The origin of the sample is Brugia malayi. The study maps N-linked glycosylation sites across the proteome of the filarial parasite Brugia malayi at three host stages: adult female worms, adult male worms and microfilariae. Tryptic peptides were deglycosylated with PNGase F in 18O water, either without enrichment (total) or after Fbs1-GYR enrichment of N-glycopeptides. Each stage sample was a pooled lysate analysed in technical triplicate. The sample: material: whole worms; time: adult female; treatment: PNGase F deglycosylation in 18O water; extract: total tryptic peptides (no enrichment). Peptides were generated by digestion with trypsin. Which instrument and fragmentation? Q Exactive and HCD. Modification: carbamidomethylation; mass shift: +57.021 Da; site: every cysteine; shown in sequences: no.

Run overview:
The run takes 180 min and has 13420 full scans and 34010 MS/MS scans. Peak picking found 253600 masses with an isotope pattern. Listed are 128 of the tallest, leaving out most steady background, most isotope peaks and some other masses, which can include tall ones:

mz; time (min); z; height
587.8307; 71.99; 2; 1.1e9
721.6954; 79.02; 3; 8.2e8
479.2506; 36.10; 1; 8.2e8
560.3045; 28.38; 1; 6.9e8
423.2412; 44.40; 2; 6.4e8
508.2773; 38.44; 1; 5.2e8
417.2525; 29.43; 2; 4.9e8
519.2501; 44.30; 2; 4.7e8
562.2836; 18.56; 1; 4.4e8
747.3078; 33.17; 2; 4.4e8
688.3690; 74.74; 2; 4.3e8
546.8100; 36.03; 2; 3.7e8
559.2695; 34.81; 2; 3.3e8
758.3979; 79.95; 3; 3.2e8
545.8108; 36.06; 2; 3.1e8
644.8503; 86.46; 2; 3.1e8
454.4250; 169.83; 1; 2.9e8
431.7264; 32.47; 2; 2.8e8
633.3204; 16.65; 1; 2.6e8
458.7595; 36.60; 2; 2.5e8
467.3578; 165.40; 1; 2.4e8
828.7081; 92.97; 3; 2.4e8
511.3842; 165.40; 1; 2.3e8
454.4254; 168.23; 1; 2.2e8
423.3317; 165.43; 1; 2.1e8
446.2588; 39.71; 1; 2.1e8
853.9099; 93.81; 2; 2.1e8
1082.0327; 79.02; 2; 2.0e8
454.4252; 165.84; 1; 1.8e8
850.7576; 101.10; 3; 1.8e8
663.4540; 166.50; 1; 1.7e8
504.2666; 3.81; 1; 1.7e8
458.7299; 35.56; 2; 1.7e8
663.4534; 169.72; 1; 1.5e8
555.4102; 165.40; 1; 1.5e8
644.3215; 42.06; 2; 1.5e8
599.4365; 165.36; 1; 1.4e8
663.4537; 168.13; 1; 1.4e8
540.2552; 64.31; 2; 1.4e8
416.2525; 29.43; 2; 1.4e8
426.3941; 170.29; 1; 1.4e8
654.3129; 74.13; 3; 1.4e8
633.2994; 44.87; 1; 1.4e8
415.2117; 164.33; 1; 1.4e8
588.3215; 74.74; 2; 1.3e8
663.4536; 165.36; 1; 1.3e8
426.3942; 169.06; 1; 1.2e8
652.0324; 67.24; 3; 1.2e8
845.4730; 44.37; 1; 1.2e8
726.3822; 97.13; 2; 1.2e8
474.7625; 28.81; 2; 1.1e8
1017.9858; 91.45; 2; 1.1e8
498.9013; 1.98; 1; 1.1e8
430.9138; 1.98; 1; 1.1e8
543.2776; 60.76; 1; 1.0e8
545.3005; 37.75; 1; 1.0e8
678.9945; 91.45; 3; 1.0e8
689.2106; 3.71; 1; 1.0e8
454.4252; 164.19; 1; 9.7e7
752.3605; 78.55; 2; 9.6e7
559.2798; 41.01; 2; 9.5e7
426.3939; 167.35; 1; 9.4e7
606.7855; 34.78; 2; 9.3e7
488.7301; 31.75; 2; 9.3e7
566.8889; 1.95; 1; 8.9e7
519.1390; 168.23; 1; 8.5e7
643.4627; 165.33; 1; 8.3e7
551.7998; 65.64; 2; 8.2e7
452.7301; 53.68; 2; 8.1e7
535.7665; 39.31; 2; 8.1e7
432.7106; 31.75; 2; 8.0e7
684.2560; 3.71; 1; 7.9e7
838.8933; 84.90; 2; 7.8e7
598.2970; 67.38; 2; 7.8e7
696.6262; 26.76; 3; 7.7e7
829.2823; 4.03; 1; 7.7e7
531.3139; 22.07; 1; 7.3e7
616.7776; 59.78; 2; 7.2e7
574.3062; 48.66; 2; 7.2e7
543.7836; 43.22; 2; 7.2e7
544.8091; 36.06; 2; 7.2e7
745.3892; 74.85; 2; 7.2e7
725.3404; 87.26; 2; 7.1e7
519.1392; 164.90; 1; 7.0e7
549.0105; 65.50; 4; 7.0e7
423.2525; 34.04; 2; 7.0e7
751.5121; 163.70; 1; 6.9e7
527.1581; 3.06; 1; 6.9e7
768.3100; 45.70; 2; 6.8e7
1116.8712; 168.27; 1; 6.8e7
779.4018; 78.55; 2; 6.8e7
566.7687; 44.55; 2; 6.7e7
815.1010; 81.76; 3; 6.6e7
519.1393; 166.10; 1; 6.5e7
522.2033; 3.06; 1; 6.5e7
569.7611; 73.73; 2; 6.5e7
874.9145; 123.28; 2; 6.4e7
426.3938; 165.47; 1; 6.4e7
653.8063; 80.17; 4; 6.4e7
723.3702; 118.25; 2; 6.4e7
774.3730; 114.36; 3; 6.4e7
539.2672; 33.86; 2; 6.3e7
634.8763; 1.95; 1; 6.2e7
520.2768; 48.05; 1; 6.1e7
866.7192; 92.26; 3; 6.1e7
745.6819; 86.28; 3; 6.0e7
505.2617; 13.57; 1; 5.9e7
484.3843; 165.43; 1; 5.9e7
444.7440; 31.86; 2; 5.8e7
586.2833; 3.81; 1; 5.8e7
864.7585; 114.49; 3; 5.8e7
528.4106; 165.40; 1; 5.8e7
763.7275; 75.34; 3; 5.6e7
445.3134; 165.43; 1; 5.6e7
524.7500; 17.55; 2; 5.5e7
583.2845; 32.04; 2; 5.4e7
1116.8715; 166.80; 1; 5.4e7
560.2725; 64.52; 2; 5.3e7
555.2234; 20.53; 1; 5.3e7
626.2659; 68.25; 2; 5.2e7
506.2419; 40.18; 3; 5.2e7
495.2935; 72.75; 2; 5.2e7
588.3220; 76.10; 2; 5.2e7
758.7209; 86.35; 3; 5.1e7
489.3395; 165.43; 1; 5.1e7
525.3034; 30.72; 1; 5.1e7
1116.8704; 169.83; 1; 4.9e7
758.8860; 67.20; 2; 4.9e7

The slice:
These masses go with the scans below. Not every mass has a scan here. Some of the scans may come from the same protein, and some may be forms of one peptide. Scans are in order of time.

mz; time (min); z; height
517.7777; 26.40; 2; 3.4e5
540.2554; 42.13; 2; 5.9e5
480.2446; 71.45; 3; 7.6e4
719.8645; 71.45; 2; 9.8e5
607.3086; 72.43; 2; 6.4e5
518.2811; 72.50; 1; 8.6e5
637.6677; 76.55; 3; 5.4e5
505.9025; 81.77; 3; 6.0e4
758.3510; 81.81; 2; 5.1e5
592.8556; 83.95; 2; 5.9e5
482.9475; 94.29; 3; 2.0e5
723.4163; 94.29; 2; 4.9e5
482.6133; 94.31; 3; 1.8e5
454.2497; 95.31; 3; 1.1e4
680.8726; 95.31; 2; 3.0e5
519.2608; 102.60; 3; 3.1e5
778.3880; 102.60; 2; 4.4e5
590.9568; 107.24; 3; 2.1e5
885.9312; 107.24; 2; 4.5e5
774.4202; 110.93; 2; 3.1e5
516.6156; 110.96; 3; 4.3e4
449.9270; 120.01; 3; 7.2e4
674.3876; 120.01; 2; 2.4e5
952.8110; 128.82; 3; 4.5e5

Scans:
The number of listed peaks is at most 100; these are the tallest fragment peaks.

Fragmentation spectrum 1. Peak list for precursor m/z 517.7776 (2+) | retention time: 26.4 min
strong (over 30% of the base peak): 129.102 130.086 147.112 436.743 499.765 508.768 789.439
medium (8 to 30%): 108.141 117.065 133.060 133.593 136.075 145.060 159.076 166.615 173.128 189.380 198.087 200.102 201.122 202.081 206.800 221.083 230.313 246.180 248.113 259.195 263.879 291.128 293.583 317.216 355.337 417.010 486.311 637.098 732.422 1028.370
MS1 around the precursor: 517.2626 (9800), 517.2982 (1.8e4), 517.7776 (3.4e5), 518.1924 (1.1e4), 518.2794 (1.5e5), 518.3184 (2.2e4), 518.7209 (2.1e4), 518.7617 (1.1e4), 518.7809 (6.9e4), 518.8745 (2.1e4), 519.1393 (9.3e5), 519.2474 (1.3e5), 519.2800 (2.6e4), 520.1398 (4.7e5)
Candidate: SGTGTNSIAVK [95%]
From: Serine/threonine protein phosphatase 2A regulatory subunit (Bma-pptr-1, A0A7I4KMN3)
Peaks accounted for: y1 (147.112), y2 (246.180), y3 (317.216), y7 (732.422), y8 (789.439), b2 (145.060), y1-H2O (129.102), y1-NH3 (130.086), y9-H2O 2+ (436.743), a2 (117.065), precursor-H2O 2+ (508.768), int GT (159.076), int SI-CO (173.128), int SI (201.122), int NS (202.081)

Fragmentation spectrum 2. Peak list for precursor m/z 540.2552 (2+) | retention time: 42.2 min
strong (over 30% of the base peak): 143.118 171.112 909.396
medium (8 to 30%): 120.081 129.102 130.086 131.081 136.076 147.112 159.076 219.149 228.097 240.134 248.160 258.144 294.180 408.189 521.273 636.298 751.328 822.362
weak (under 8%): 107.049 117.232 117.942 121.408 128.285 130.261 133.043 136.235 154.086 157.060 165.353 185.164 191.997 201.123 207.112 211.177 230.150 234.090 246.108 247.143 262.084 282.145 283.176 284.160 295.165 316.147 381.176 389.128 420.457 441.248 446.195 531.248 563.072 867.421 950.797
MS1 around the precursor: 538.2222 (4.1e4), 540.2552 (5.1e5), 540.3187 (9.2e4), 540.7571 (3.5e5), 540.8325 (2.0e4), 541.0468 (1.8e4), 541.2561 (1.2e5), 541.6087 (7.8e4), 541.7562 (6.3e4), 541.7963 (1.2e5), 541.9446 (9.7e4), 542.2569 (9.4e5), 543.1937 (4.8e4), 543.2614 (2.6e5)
Candidate: GLSADDICTK [99%]
From: AP complex subunit beta (bma-apb-1, A0A0H5RZJ7)
Peaks accounted for: y1 (147.112), y2 (248.160), y3 (408.189), y4 (521.273), y5 (636.298), y6 (751.328), y7 (822.362), y8 (909.396), b2 (171.112), b3 (258.144), y1-H2O (129.102), y1-NH3 (130.086), y8-H2O 2+ (446.195), b3-H2O (240.134), a2 (143.118), a3 (230.150), precursor-H2O 2+ (531.248), int SA-CO (131.081), int SA (159.076), int LS (201.123), int CT-CO (234.090), int CT (262.084), int SADD (389.128), immonium C(cam) (133.043)

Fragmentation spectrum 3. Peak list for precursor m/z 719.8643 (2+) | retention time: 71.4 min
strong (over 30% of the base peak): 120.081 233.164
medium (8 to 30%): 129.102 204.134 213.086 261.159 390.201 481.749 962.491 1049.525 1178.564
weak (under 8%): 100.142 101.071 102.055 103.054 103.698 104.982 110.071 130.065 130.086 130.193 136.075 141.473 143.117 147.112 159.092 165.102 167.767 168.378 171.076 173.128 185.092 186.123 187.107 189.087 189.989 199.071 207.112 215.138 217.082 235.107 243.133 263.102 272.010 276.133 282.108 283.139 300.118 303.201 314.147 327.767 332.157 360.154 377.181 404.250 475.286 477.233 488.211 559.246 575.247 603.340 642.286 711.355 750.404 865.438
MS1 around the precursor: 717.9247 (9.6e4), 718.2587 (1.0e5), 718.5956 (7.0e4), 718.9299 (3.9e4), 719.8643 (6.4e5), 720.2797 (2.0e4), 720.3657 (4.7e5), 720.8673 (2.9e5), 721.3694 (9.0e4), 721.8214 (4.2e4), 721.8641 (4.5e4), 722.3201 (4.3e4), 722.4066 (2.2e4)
Candidate: FLESPDFQATVGK [99%]
From: Serine/threonine protein phosphatase 2A regulatory subunit (Bma-pptr-1, A0A7I4KMN3)
Peaks accounted for: y1 (147.112), y2 (204.134), y3 (303.201), y4 (404.250), y5 (475.286), y6 (603.340), y7 (750.404), y8 (865.438), y9 (962.491), y9 2+ (481.749), y10 (1049.525), y11 (1178.564), b2 (261.159), b3 (390.201), b4 (477.233), y1-H2O (129.102), y1-NH3 (130.086), y2-H2O (186.123), y2-NH3 (187.107), a2 (233.164), precursor-NH3 2+ (711.355), int SP (185.092), int ES-CO (189.087), int ES-H2O (199.071), int PD (213.086), int LE-CO (215.138), int ES (217.082), int DF-CO (235.107), int LE (243.133), int DF (263.102), int FQ (276.133), int SPD-H2O (282.108), int SPD (300.118), int PDF (360.154), int PDFQ (488.211), int PDFQA (559.246), immonium Q (101.071), immonium E (102.055), immonium F (120.081)

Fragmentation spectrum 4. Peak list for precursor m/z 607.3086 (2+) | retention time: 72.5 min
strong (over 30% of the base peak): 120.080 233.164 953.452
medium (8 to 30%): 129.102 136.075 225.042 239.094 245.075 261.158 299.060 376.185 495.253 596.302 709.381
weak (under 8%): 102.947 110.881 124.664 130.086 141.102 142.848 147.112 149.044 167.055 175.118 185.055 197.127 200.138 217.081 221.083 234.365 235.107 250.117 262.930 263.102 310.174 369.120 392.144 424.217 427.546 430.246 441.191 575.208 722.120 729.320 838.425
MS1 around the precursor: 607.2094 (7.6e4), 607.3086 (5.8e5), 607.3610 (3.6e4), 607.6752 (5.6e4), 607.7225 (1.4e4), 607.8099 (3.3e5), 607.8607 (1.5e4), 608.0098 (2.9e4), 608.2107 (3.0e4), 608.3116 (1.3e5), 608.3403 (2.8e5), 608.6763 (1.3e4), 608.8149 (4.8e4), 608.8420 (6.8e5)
Candidate: LFDELTANYK [99%]
From: Serine/threonine protein phosphatase 2A regulatory subunit (Bma-pptr-1, A0A7I4KMN3)
Peaks accounted for: y1 (147.112), y2 (310.174), y3 (424.217), y4 (495.253), y5 (596.302), y6 (709.381), y7 (838.425), y8 (953.452), b2 (261.158), b3 (376.185), y1-H2O (129.102), y1-NH3 (130.086), a2 (233.164), int DE-CO (217.081), int FD-CO (235.107), int DE (245.075), int FD (263.102), int FDE (392.144), immonium F (120.080), immonium Y (136.075)

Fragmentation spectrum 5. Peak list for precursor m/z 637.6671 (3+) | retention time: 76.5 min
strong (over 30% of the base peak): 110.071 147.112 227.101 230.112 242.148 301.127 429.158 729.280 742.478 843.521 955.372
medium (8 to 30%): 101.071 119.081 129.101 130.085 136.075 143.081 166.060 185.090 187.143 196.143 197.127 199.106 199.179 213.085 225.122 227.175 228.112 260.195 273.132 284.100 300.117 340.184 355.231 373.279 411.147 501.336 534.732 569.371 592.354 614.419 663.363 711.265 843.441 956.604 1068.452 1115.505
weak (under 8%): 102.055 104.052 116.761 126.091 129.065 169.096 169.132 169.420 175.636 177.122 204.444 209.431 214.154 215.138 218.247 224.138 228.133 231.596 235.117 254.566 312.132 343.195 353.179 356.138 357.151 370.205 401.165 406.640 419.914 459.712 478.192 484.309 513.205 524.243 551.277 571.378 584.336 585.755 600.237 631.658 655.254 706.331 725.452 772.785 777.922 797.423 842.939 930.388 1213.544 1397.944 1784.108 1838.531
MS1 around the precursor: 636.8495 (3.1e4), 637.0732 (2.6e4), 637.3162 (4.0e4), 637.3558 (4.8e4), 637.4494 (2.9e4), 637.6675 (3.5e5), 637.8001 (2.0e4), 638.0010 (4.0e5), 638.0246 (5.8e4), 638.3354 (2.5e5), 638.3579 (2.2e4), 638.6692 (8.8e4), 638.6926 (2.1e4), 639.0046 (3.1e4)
Candidate: YHPDSEPELTQLQLIK [99%]
From: Serine/threonine protein phosphatase 2A regulatory subunit (Bma-pptr-1, A0A7I4KMN3)
Peaks accounted for: y1 (147.112), y2 (260.195), y3 (373.279), y3 2+ (187.143), y4 (501.336), y5 (614.419), y6 (742.478), y7 (843.521), y8 (956.604), b2 (301.127), b4 (513.205), b5 (600.237), b6 (729.280), b8 (955.372), b8 2+ (478.192), b9 (1068.452), b9 2+ (534.732), y1-H2O (129.101), y1-NH3 (130.085), y4-NH3 (484.309), y6-NH3 (725.452), y14-NH3 2+ (797.423), b6-H2O (711.265), b6-H2O 2+ (356.138), a2 (273.132), precursor-H2O 3+ (631.658), int PD-CO (185.090), int LT-H2O (197.127), int EP-CO (199.106), int LI-CO (199.179), int PD (213.085), int QL-CO (214.154), int LT (215.138), int EP (227.101), int LI (227.175), int TQ (230.112), int HP (235.117), int QL (242.148), int PDS (300.117), int PEL (340.184), int LTQ (343.195), int LQL (355.231), int QLQ (370.205), int PDSE (429.158), int PDSEPE (655.254), immonium Q (101.071), immonium E (102.055), immonium H (110.071), immonium Y (136.075)

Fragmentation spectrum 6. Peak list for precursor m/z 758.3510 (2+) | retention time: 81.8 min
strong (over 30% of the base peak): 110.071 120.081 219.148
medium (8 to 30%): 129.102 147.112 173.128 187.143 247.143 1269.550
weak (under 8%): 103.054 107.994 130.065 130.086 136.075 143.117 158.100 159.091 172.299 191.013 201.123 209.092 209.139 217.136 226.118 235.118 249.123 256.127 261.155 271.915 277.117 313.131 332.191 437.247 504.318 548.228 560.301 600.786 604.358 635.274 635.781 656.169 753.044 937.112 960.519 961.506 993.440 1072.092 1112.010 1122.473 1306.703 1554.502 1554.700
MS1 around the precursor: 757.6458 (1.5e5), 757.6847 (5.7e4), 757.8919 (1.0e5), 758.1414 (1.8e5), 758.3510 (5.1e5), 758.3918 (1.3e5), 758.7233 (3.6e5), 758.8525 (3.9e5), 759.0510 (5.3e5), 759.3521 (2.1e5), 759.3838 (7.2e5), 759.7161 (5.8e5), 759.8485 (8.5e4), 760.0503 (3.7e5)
Candidate: FVFECSWEVANK [99%]
From: Glycogen [starch] synthase (Bm7873, A0A4E9ETN5)
Peaks accounted for: y1 (147.112), y2 (261.155), y3 (332.191), y5 (560.301), y8 (993.440), y9 (1122.473), y10 (1269.550), y10 2+ (635.274), b2 (247.143), y1-H2O (129.102), y1-NH3 (130.086), a2 (219.148), int FE-CO (249.123), int FE (277.117), immonium F (120.081), immonium W (159.091), y10 2+ 13C (635.781)

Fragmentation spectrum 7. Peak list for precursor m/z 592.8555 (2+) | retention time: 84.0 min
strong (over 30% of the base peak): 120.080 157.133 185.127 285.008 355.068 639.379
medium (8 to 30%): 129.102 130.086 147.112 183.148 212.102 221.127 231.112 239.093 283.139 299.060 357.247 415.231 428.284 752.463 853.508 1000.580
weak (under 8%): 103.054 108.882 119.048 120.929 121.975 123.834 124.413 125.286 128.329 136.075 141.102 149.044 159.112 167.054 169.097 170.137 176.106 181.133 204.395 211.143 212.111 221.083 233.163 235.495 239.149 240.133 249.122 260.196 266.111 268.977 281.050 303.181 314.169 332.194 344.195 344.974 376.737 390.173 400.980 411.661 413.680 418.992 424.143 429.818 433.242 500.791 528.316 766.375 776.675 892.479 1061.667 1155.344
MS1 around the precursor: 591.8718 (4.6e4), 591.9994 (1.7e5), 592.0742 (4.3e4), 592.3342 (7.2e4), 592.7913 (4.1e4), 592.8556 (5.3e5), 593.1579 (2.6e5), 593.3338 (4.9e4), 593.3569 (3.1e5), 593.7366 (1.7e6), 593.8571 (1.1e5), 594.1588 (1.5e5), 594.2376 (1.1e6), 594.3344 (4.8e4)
Candidate: AIFTLPNAPIK [99%]
From: Sulfide:quinone oxidoreductase, mitochondrial (Bm3157, A0A4E9F9M1)
Peaks accounted for: y1 (147.112), y2 (260.196), y3 (357.247), y4 (428.284), y6 (639.379), y7 (752.463), y7 2+ (376.737), y8 (853.508), y9 (1000.580), y9 2+ (500.791), b2 (185.127), b3 (332.194), b4 (433.242), y1-H2O (129.102), y1-NH3 (130.086), b4-H2O (415.231), b5-H2O (528.316), a2 (157.133), int AP-CO (141.102), int AP (169.097), int LP-CO (183.148), int LP (211.143), int PN (212.102), int FT-CO (221.127), int FT-H2O (231.112), int FT (249.122), int PNA (283.139), immonium F (120.080)

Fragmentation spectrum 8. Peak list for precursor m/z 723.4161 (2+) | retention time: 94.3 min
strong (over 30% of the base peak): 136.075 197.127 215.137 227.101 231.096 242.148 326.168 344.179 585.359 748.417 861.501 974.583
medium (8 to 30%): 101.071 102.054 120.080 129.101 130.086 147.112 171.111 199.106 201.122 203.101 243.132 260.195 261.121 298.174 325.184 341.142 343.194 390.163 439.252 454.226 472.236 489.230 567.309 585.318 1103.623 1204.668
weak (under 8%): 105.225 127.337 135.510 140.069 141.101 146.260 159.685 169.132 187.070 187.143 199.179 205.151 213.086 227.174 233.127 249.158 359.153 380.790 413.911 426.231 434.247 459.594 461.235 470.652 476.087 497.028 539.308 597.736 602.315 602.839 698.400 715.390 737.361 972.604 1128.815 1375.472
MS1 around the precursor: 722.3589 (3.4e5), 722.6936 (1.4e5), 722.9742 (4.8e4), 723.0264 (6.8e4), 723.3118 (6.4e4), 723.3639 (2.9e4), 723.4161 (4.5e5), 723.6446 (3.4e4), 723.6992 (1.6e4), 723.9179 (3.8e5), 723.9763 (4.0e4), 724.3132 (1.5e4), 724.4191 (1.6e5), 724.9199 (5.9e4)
Candidate: GAITELIYPEVIK [99%]
From: Serine/threonine protein phosphatase 2A regulatory subunit (Bma-pptr-1, A0A7I4KMN3)
Peaks accounted for: y1 (147.112), y2 (260.195), y5 (585.359), y6 (748.417), y7 (861.501), y8 (974.583), y9 (1103.623), y10 (1204.668), y10 2+ (602.839), b3 (242.148), b4 (343.194), b5 (472.236), b6 (585.318), b7 (698.400), y1-H2O (129.101), y1-NH3 (130.086), b4-H2O (325.184), b5-H2O (454.226), b6-H2O (567.309), a2 (101.071), int IT-CO (187.143), int IT-H2O (197.127), int PE-CO (199.106), int LI-CO (199.179), int TE-CO (203.101), int TE-H2O (213.086), int IT (215.137), int PE (227.101), int LI (227.174), int TE (231.096), int YP-CO (233.127), int EL (243.132), int YP (261.121), int PEV (326.168), int ITE (344.179), int YPE (390.163), int PEVI (439.252), int YPEV (489.230), immonium E (102.054), immonium Y (136.075)

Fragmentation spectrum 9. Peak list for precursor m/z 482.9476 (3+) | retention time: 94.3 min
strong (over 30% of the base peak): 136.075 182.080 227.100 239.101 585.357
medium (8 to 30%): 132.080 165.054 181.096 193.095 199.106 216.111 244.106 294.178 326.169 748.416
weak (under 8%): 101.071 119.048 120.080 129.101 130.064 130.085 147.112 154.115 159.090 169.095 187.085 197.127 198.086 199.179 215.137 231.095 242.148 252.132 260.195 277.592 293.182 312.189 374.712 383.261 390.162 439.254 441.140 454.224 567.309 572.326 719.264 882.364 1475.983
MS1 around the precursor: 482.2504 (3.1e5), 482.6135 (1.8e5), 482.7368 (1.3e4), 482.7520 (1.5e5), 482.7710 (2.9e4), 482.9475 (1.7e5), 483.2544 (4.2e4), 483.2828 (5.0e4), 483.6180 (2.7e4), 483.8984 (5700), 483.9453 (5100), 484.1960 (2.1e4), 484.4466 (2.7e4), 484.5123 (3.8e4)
Candidate: GAITELIYPEVIK with an M+1 precursor [90%]
From: Serine/threonine protein phosphatase 2A regulatory subunit (Bma-pptr-1, A0A7I4KMN3)
Peaks accounted for: y1 (147.112), y2 (260.195), y5 (585.357), y5 2+ (293.182), y6 (748.416), y6 2+ (374.712), b3 (242.148), y1-H2O (129.101), y1-NH3 (130.085), b5-H2O (454.224), b6-H2O (567.309), a2 (101.071), int PEV (326.169), int YPE (390.162), int PEVI (439.254), immonium Y (136.075)

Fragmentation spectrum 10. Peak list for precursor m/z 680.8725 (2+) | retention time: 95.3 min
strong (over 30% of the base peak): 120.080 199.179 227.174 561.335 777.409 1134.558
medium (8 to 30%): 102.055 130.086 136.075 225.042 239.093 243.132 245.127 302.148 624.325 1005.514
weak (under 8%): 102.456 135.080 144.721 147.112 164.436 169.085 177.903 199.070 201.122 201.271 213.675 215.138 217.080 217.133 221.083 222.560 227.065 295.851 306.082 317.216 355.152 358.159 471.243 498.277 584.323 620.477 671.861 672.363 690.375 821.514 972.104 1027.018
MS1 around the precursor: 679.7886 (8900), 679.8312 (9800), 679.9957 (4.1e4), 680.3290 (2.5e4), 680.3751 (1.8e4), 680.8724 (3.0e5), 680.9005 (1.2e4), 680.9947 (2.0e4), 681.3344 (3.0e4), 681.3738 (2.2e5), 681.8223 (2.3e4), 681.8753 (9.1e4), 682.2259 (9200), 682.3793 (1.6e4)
Candidate: LLEDLSEPFGLK [99%]
From: Caprin-1 dimerization domain-containing protein (Bm10489, A0A7I4K3Y6)
Peaks accounted for: y1 (147.112), y3 (317.216), y5 (561.335), y6 (690.375), y7 (777.409), y9 (1005.514), y10 (1134.558), y11 2+ (624.325), b2 (227.174), b4 (471.243), b5 (584.323), y1-NH3 (130.086), a2 (199.179), precursor-H2O 2+ (671.861), int SE-H2O (199.070), int LS (201.122), int LE-CO (215.138), int SE (217.080), int PF-CO (217.133), int LE (243.132), int PF (245.127), int PFG (302.148), int LED (358.159), immonium E (102.055), immonium F (120.080), precursor-H2O 2+ 13C (672.363)

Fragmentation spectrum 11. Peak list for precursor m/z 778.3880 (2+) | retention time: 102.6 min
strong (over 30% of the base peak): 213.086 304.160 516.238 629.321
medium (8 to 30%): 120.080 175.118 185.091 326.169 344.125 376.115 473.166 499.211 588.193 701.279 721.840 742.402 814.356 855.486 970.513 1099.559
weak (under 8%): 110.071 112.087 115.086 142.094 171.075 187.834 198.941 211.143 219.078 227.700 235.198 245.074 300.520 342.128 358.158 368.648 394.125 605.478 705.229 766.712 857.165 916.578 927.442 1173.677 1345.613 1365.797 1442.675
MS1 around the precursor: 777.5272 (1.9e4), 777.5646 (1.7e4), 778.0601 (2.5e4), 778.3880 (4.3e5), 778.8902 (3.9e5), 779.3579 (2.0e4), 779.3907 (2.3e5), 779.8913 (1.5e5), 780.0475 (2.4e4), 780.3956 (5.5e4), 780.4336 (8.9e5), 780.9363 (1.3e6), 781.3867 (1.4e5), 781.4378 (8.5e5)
Candidate: IPDMEDLLLPDER [99%]
From: Glycogen [starch] synthase (Bm7873, A0A4E9ETN5)
Peaks accounted for: y1 (175.118), y2 (304.160), y4 (516.238), y5 (629.321), y6 (742.402), y7 (855.486), y8 (970.513), y9 (1099.559), y11 (1345.613), y12 (1442.675), y12 2+ (721.840), b2 (211.143), b3 (326.169), b6 (701.279), b7 (814.356), b8 (927.442), y4-NH3 (499.211), int PD-CO (185.091), int PD (213.086), int ED (245.074), int PDE (342.128), int PDM (344.125), int EDL (358.158), int DME (376.115), int PDME (473.166), int PDMED (588.193), immonium R-NH3 (112.087)

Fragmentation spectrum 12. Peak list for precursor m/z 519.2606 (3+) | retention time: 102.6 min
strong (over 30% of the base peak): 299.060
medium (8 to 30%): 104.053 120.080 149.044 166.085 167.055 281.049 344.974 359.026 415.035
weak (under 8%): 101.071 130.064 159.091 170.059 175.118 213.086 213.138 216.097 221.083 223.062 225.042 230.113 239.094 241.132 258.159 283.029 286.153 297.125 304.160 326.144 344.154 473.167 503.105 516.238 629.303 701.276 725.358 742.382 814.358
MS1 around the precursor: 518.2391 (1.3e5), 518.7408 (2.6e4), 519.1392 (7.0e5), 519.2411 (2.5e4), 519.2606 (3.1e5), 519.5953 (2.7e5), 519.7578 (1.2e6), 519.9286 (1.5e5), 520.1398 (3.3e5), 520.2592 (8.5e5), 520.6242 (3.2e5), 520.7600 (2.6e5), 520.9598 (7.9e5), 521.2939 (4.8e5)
The same neutral mass as scan 11, at another charge and at about the same time. The peaks in common include that scan's b6, b7, y1, y2 and y4.
Candidate: IPDMEDLLLPDER [90%]
From: Glycogen [starch] synthase (Bm7873, A0A4E9ETN5)
Peaks accounted for: y1 (175.118), y2 (304.160), y4 (516.238), b6 (701.276), b7 (814.358), immonium M (104.053)

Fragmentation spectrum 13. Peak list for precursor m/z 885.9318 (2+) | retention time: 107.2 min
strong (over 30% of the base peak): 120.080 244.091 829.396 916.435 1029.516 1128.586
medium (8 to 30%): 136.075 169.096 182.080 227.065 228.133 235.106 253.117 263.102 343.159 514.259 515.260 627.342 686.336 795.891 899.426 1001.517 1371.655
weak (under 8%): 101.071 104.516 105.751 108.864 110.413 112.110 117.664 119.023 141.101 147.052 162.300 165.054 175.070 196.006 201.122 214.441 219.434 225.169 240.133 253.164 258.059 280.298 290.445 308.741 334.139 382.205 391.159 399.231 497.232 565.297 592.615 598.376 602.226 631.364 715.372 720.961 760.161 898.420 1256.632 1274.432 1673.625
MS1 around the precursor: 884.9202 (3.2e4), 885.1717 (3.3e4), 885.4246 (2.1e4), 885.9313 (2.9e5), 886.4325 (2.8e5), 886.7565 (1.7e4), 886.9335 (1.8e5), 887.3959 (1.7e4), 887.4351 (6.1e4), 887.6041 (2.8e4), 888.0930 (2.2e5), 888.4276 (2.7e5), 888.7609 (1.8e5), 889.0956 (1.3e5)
Candidate: RLEDLSDSIVQDFAY [99%]
From: Bm13890 (bma-tmed-10, A0A0K0IZE7)
Peaks accounted for: y1 (182.080), y2 (253.117), b3 (399.231), b4 (514.259), b5 (627.342), b7 (829.396), b8 (916.435), b9 (1029.516), b9 2+ (515.260), b10 (1128.586), b11 (1256.632), b12 (1371.655), b12 2+ (686.336), y2-H2O (235.106), b2-NH3 (253.164), b3-NH3 (382.205), b4-NH3 (497.232), b8-H2O (898.420), a9 (1001.517), int LS (201.122), int VQ (228.133), int QD (244.091), int DF (263.102), int DFA (334.139), int VQD (343.159), int QDF (391.159), immonium Q (101.071), immonium F (120.080), immonium Y (136.075)

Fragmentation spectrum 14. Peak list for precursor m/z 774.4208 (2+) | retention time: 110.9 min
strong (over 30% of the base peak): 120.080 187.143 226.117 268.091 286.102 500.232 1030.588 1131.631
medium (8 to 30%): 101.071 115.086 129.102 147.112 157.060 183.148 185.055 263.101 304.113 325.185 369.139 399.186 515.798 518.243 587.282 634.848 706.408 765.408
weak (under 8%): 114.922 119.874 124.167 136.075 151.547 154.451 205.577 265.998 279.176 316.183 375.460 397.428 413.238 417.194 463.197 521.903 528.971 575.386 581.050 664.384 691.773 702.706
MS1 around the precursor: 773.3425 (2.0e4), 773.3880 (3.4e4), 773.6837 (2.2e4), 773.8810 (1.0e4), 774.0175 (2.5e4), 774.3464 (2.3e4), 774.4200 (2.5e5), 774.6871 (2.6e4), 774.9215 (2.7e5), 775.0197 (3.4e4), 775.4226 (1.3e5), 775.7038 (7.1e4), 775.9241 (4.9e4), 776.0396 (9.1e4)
Candidate: DSTLTPQVFDALLK [90%]
From: Serine/threonine protein phosphatase 2A regulatory subunit (Bma-pptr-1, A0A7I4KMN3)
Peaks accounted for: y1 (147.112), y6 (706.408), y9 (1030.588), y9 2+ (515.798), y10 (1131.631), b3 (304.113), b4 (417.194), b5 (518.243), y1-H2O (129.102), y12-H2O 2+ (664.384), b2-H2O (185.055), b3-H2O (286.102), b4-H2O (399.186), b5-H2O (500.232), precursor-H2O 2+ (765.408), int PQ (226.117), int FD (263.101), int TLT (316.183), int PQV (325.185), int TLTP (413.238), int PQVFD (587.282), immonium Q (101.071), immonium F (120.080)

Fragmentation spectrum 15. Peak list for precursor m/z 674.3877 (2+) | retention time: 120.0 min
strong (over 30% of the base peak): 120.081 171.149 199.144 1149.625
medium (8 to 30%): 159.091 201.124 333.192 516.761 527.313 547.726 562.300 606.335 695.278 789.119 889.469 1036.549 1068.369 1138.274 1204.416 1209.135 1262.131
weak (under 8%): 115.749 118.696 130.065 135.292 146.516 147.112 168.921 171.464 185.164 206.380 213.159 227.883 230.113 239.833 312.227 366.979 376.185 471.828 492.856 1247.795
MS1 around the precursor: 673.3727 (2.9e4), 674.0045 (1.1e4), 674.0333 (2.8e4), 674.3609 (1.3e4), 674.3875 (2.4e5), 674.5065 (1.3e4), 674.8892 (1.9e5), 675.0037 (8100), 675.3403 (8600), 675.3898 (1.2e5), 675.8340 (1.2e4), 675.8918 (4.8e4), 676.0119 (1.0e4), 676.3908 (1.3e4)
Candidate: VVLFDIVSAAWK [99%]
From: Glycogen [starch] synthase (Bm7873, A0A4E9ETN5)
Peaks accounted for: y1 (147.112), y2 (333.192), y5 (562.300), y8 (889.469), y9 (1036.549), y10 (1149.625), b2 (199.144), b3 (312.227), a2 (171.149), int VL-CO (185.164), int VL (213.159), int SAA (230.113), int LFD (376.185), immonium F (120.081), immonium W (159.091)

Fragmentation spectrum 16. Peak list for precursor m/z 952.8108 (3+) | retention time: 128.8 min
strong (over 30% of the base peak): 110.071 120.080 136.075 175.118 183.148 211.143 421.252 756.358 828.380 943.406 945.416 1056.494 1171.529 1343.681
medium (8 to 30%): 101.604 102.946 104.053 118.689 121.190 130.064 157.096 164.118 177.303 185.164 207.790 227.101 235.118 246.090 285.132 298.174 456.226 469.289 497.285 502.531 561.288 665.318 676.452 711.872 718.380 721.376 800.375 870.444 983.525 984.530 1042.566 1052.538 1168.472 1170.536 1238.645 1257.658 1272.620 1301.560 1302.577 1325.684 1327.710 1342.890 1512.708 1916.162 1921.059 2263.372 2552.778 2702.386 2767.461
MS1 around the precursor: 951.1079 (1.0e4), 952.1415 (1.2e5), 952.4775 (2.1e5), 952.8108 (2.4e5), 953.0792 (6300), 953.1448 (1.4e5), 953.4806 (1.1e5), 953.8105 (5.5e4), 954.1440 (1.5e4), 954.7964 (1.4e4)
Candidate: VIFHPEFLSSVSPLMNLDYEDFVR with an M+2 precursor [99%]
From: Glycogen [starch] synthase (Bm7873, A0A4E9ETN5)
Peaks accounted for: y1 (175.118), y3 (421.252), y5 (665.318), y6 (828.380), y7 (943.406), y8 (1056.494), y9 (1170.536), y10 (1301.560), y12 2+ (756.358), b4 (497.285), b7 (870.444), b8 (983.525), b12 (1343.681), b9-H2O (1052.538), b11-H2O (1238.645), b12-H2O (1325.684), b13-H2O 2+ (711.872), a2 (185.164), a4 (469.289), int PL-CO (183.148), int PL (211.143), int PE (227.101), int HP (235.118), int MN (246.090), int FH (285.132), int SPL (298.174), int PLMN (456.226), immonium M (104.053), immonium H (110.071), immonium F (120.080), immonium Y (136.075), b8 13C (984.530), y9 13C (1171.529)

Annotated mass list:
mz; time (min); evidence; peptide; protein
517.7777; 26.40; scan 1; SGTGTNSIAVK; Bma-pptr-1
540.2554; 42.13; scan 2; GLSADDICTK; bma-apb-1
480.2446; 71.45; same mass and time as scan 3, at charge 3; FLESPDFQATVGK; Bma-pptr-1
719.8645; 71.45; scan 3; FLESPDFQATVGK; Bma-pptr-1
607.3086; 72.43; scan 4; LFDELTANYK; Bma-pptr-1
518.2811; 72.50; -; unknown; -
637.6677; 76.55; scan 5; YHPDSEPELTQLQLIK; Bma-pptr-1
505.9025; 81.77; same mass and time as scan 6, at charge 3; FVFECSWEVANK; Glycogen [starch] synthase (A0A4E9ETN5)
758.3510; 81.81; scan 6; FVFECSWEVANK; Glycogen [starch] synthase (A0A4E9ETN5)
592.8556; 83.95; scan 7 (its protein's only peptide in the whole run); AIFTLPNAPIK; Sulfide:quinone oxidoreductase, mitochondrial (A0A4E9F9M1) (rests on one peptide)
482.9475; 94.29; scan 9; GAITELIYPEVIK with an M+1 precursor; Bma-pptr-1
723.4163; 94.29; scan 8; GAITELIYPEVIK; Bma-pptr-1
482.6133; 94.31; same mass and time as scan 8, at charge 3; GAITELIYPEVIK; Bma-pptr-1
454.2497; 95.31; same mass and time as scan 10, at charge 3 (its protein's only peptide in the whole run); LLEDLSEPFGLK; Caprin-1 dimerization domain-containing protein (A0A7I4K3Y6) (rests on one peptide)
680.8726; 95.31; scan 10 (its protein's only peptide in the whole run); LLEDLSEPFGLK; Caprin-1 dimerization domain-containing protein (A0A7I4K3Y6) (rests on one peptide)
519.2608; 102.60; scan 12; IPDMEDLLLPDER; Glycogen [starch] synthase (A0A4E9ETN5)
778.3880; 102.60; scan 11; IPDMEDLLLPDER; Glycogen [starch] synthase (A0A4E9ETN5)
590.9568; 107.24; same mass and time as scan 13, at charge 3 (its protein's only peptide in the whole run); RLEDLSDSIVQDFAY; bma-tmed-10 (rests on one peptide)
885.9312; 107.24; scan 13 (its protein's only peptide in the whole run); RLEDLSDSIVQDFAY; bma-tmed-10 (rests on one peptide)
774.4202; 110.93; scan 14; DSTLTPQVFDALLK; Bma-pptr-1
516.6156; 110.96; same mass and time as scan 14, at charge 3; DSTLTPQVFDALLK; Bma-pptr-1
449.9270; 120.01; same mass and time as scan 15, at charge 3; VVLFDIVSAAWK; Glycogen [starch] synthase (A0A4E9ETN5)
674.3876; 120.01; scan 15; VVLFDIVSAAWK; Glycogen [starch] synthase (A0A4E9ETN5)
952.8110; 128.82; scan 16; VIFHPEFLSSVSPLMNLDYEDFVR with an M+2 precursor; Glycogen [starch] synthase (A0A4E9ETN5)

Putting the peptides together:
- Scans 1, 3, 4, 5, 8, 9 and 14: 6 peptides of Serine/threonine protein phosphatase 2A regulatory subunit (Bma-pptr-1, A0A7I4KMN3). These scans cover residues 61-76, 129-141, 185-197, 319-332, 445-454 and 530-540 of its 541 residues.
- Scans 6, 11, 12, 15 and 16: 4 peptides of Glycogen [starch] synthase (Bm7873, A0A4E9ETN5). These scans cover residues 47-58, 133-144, 452-464 and 514-537 of its 711 residues.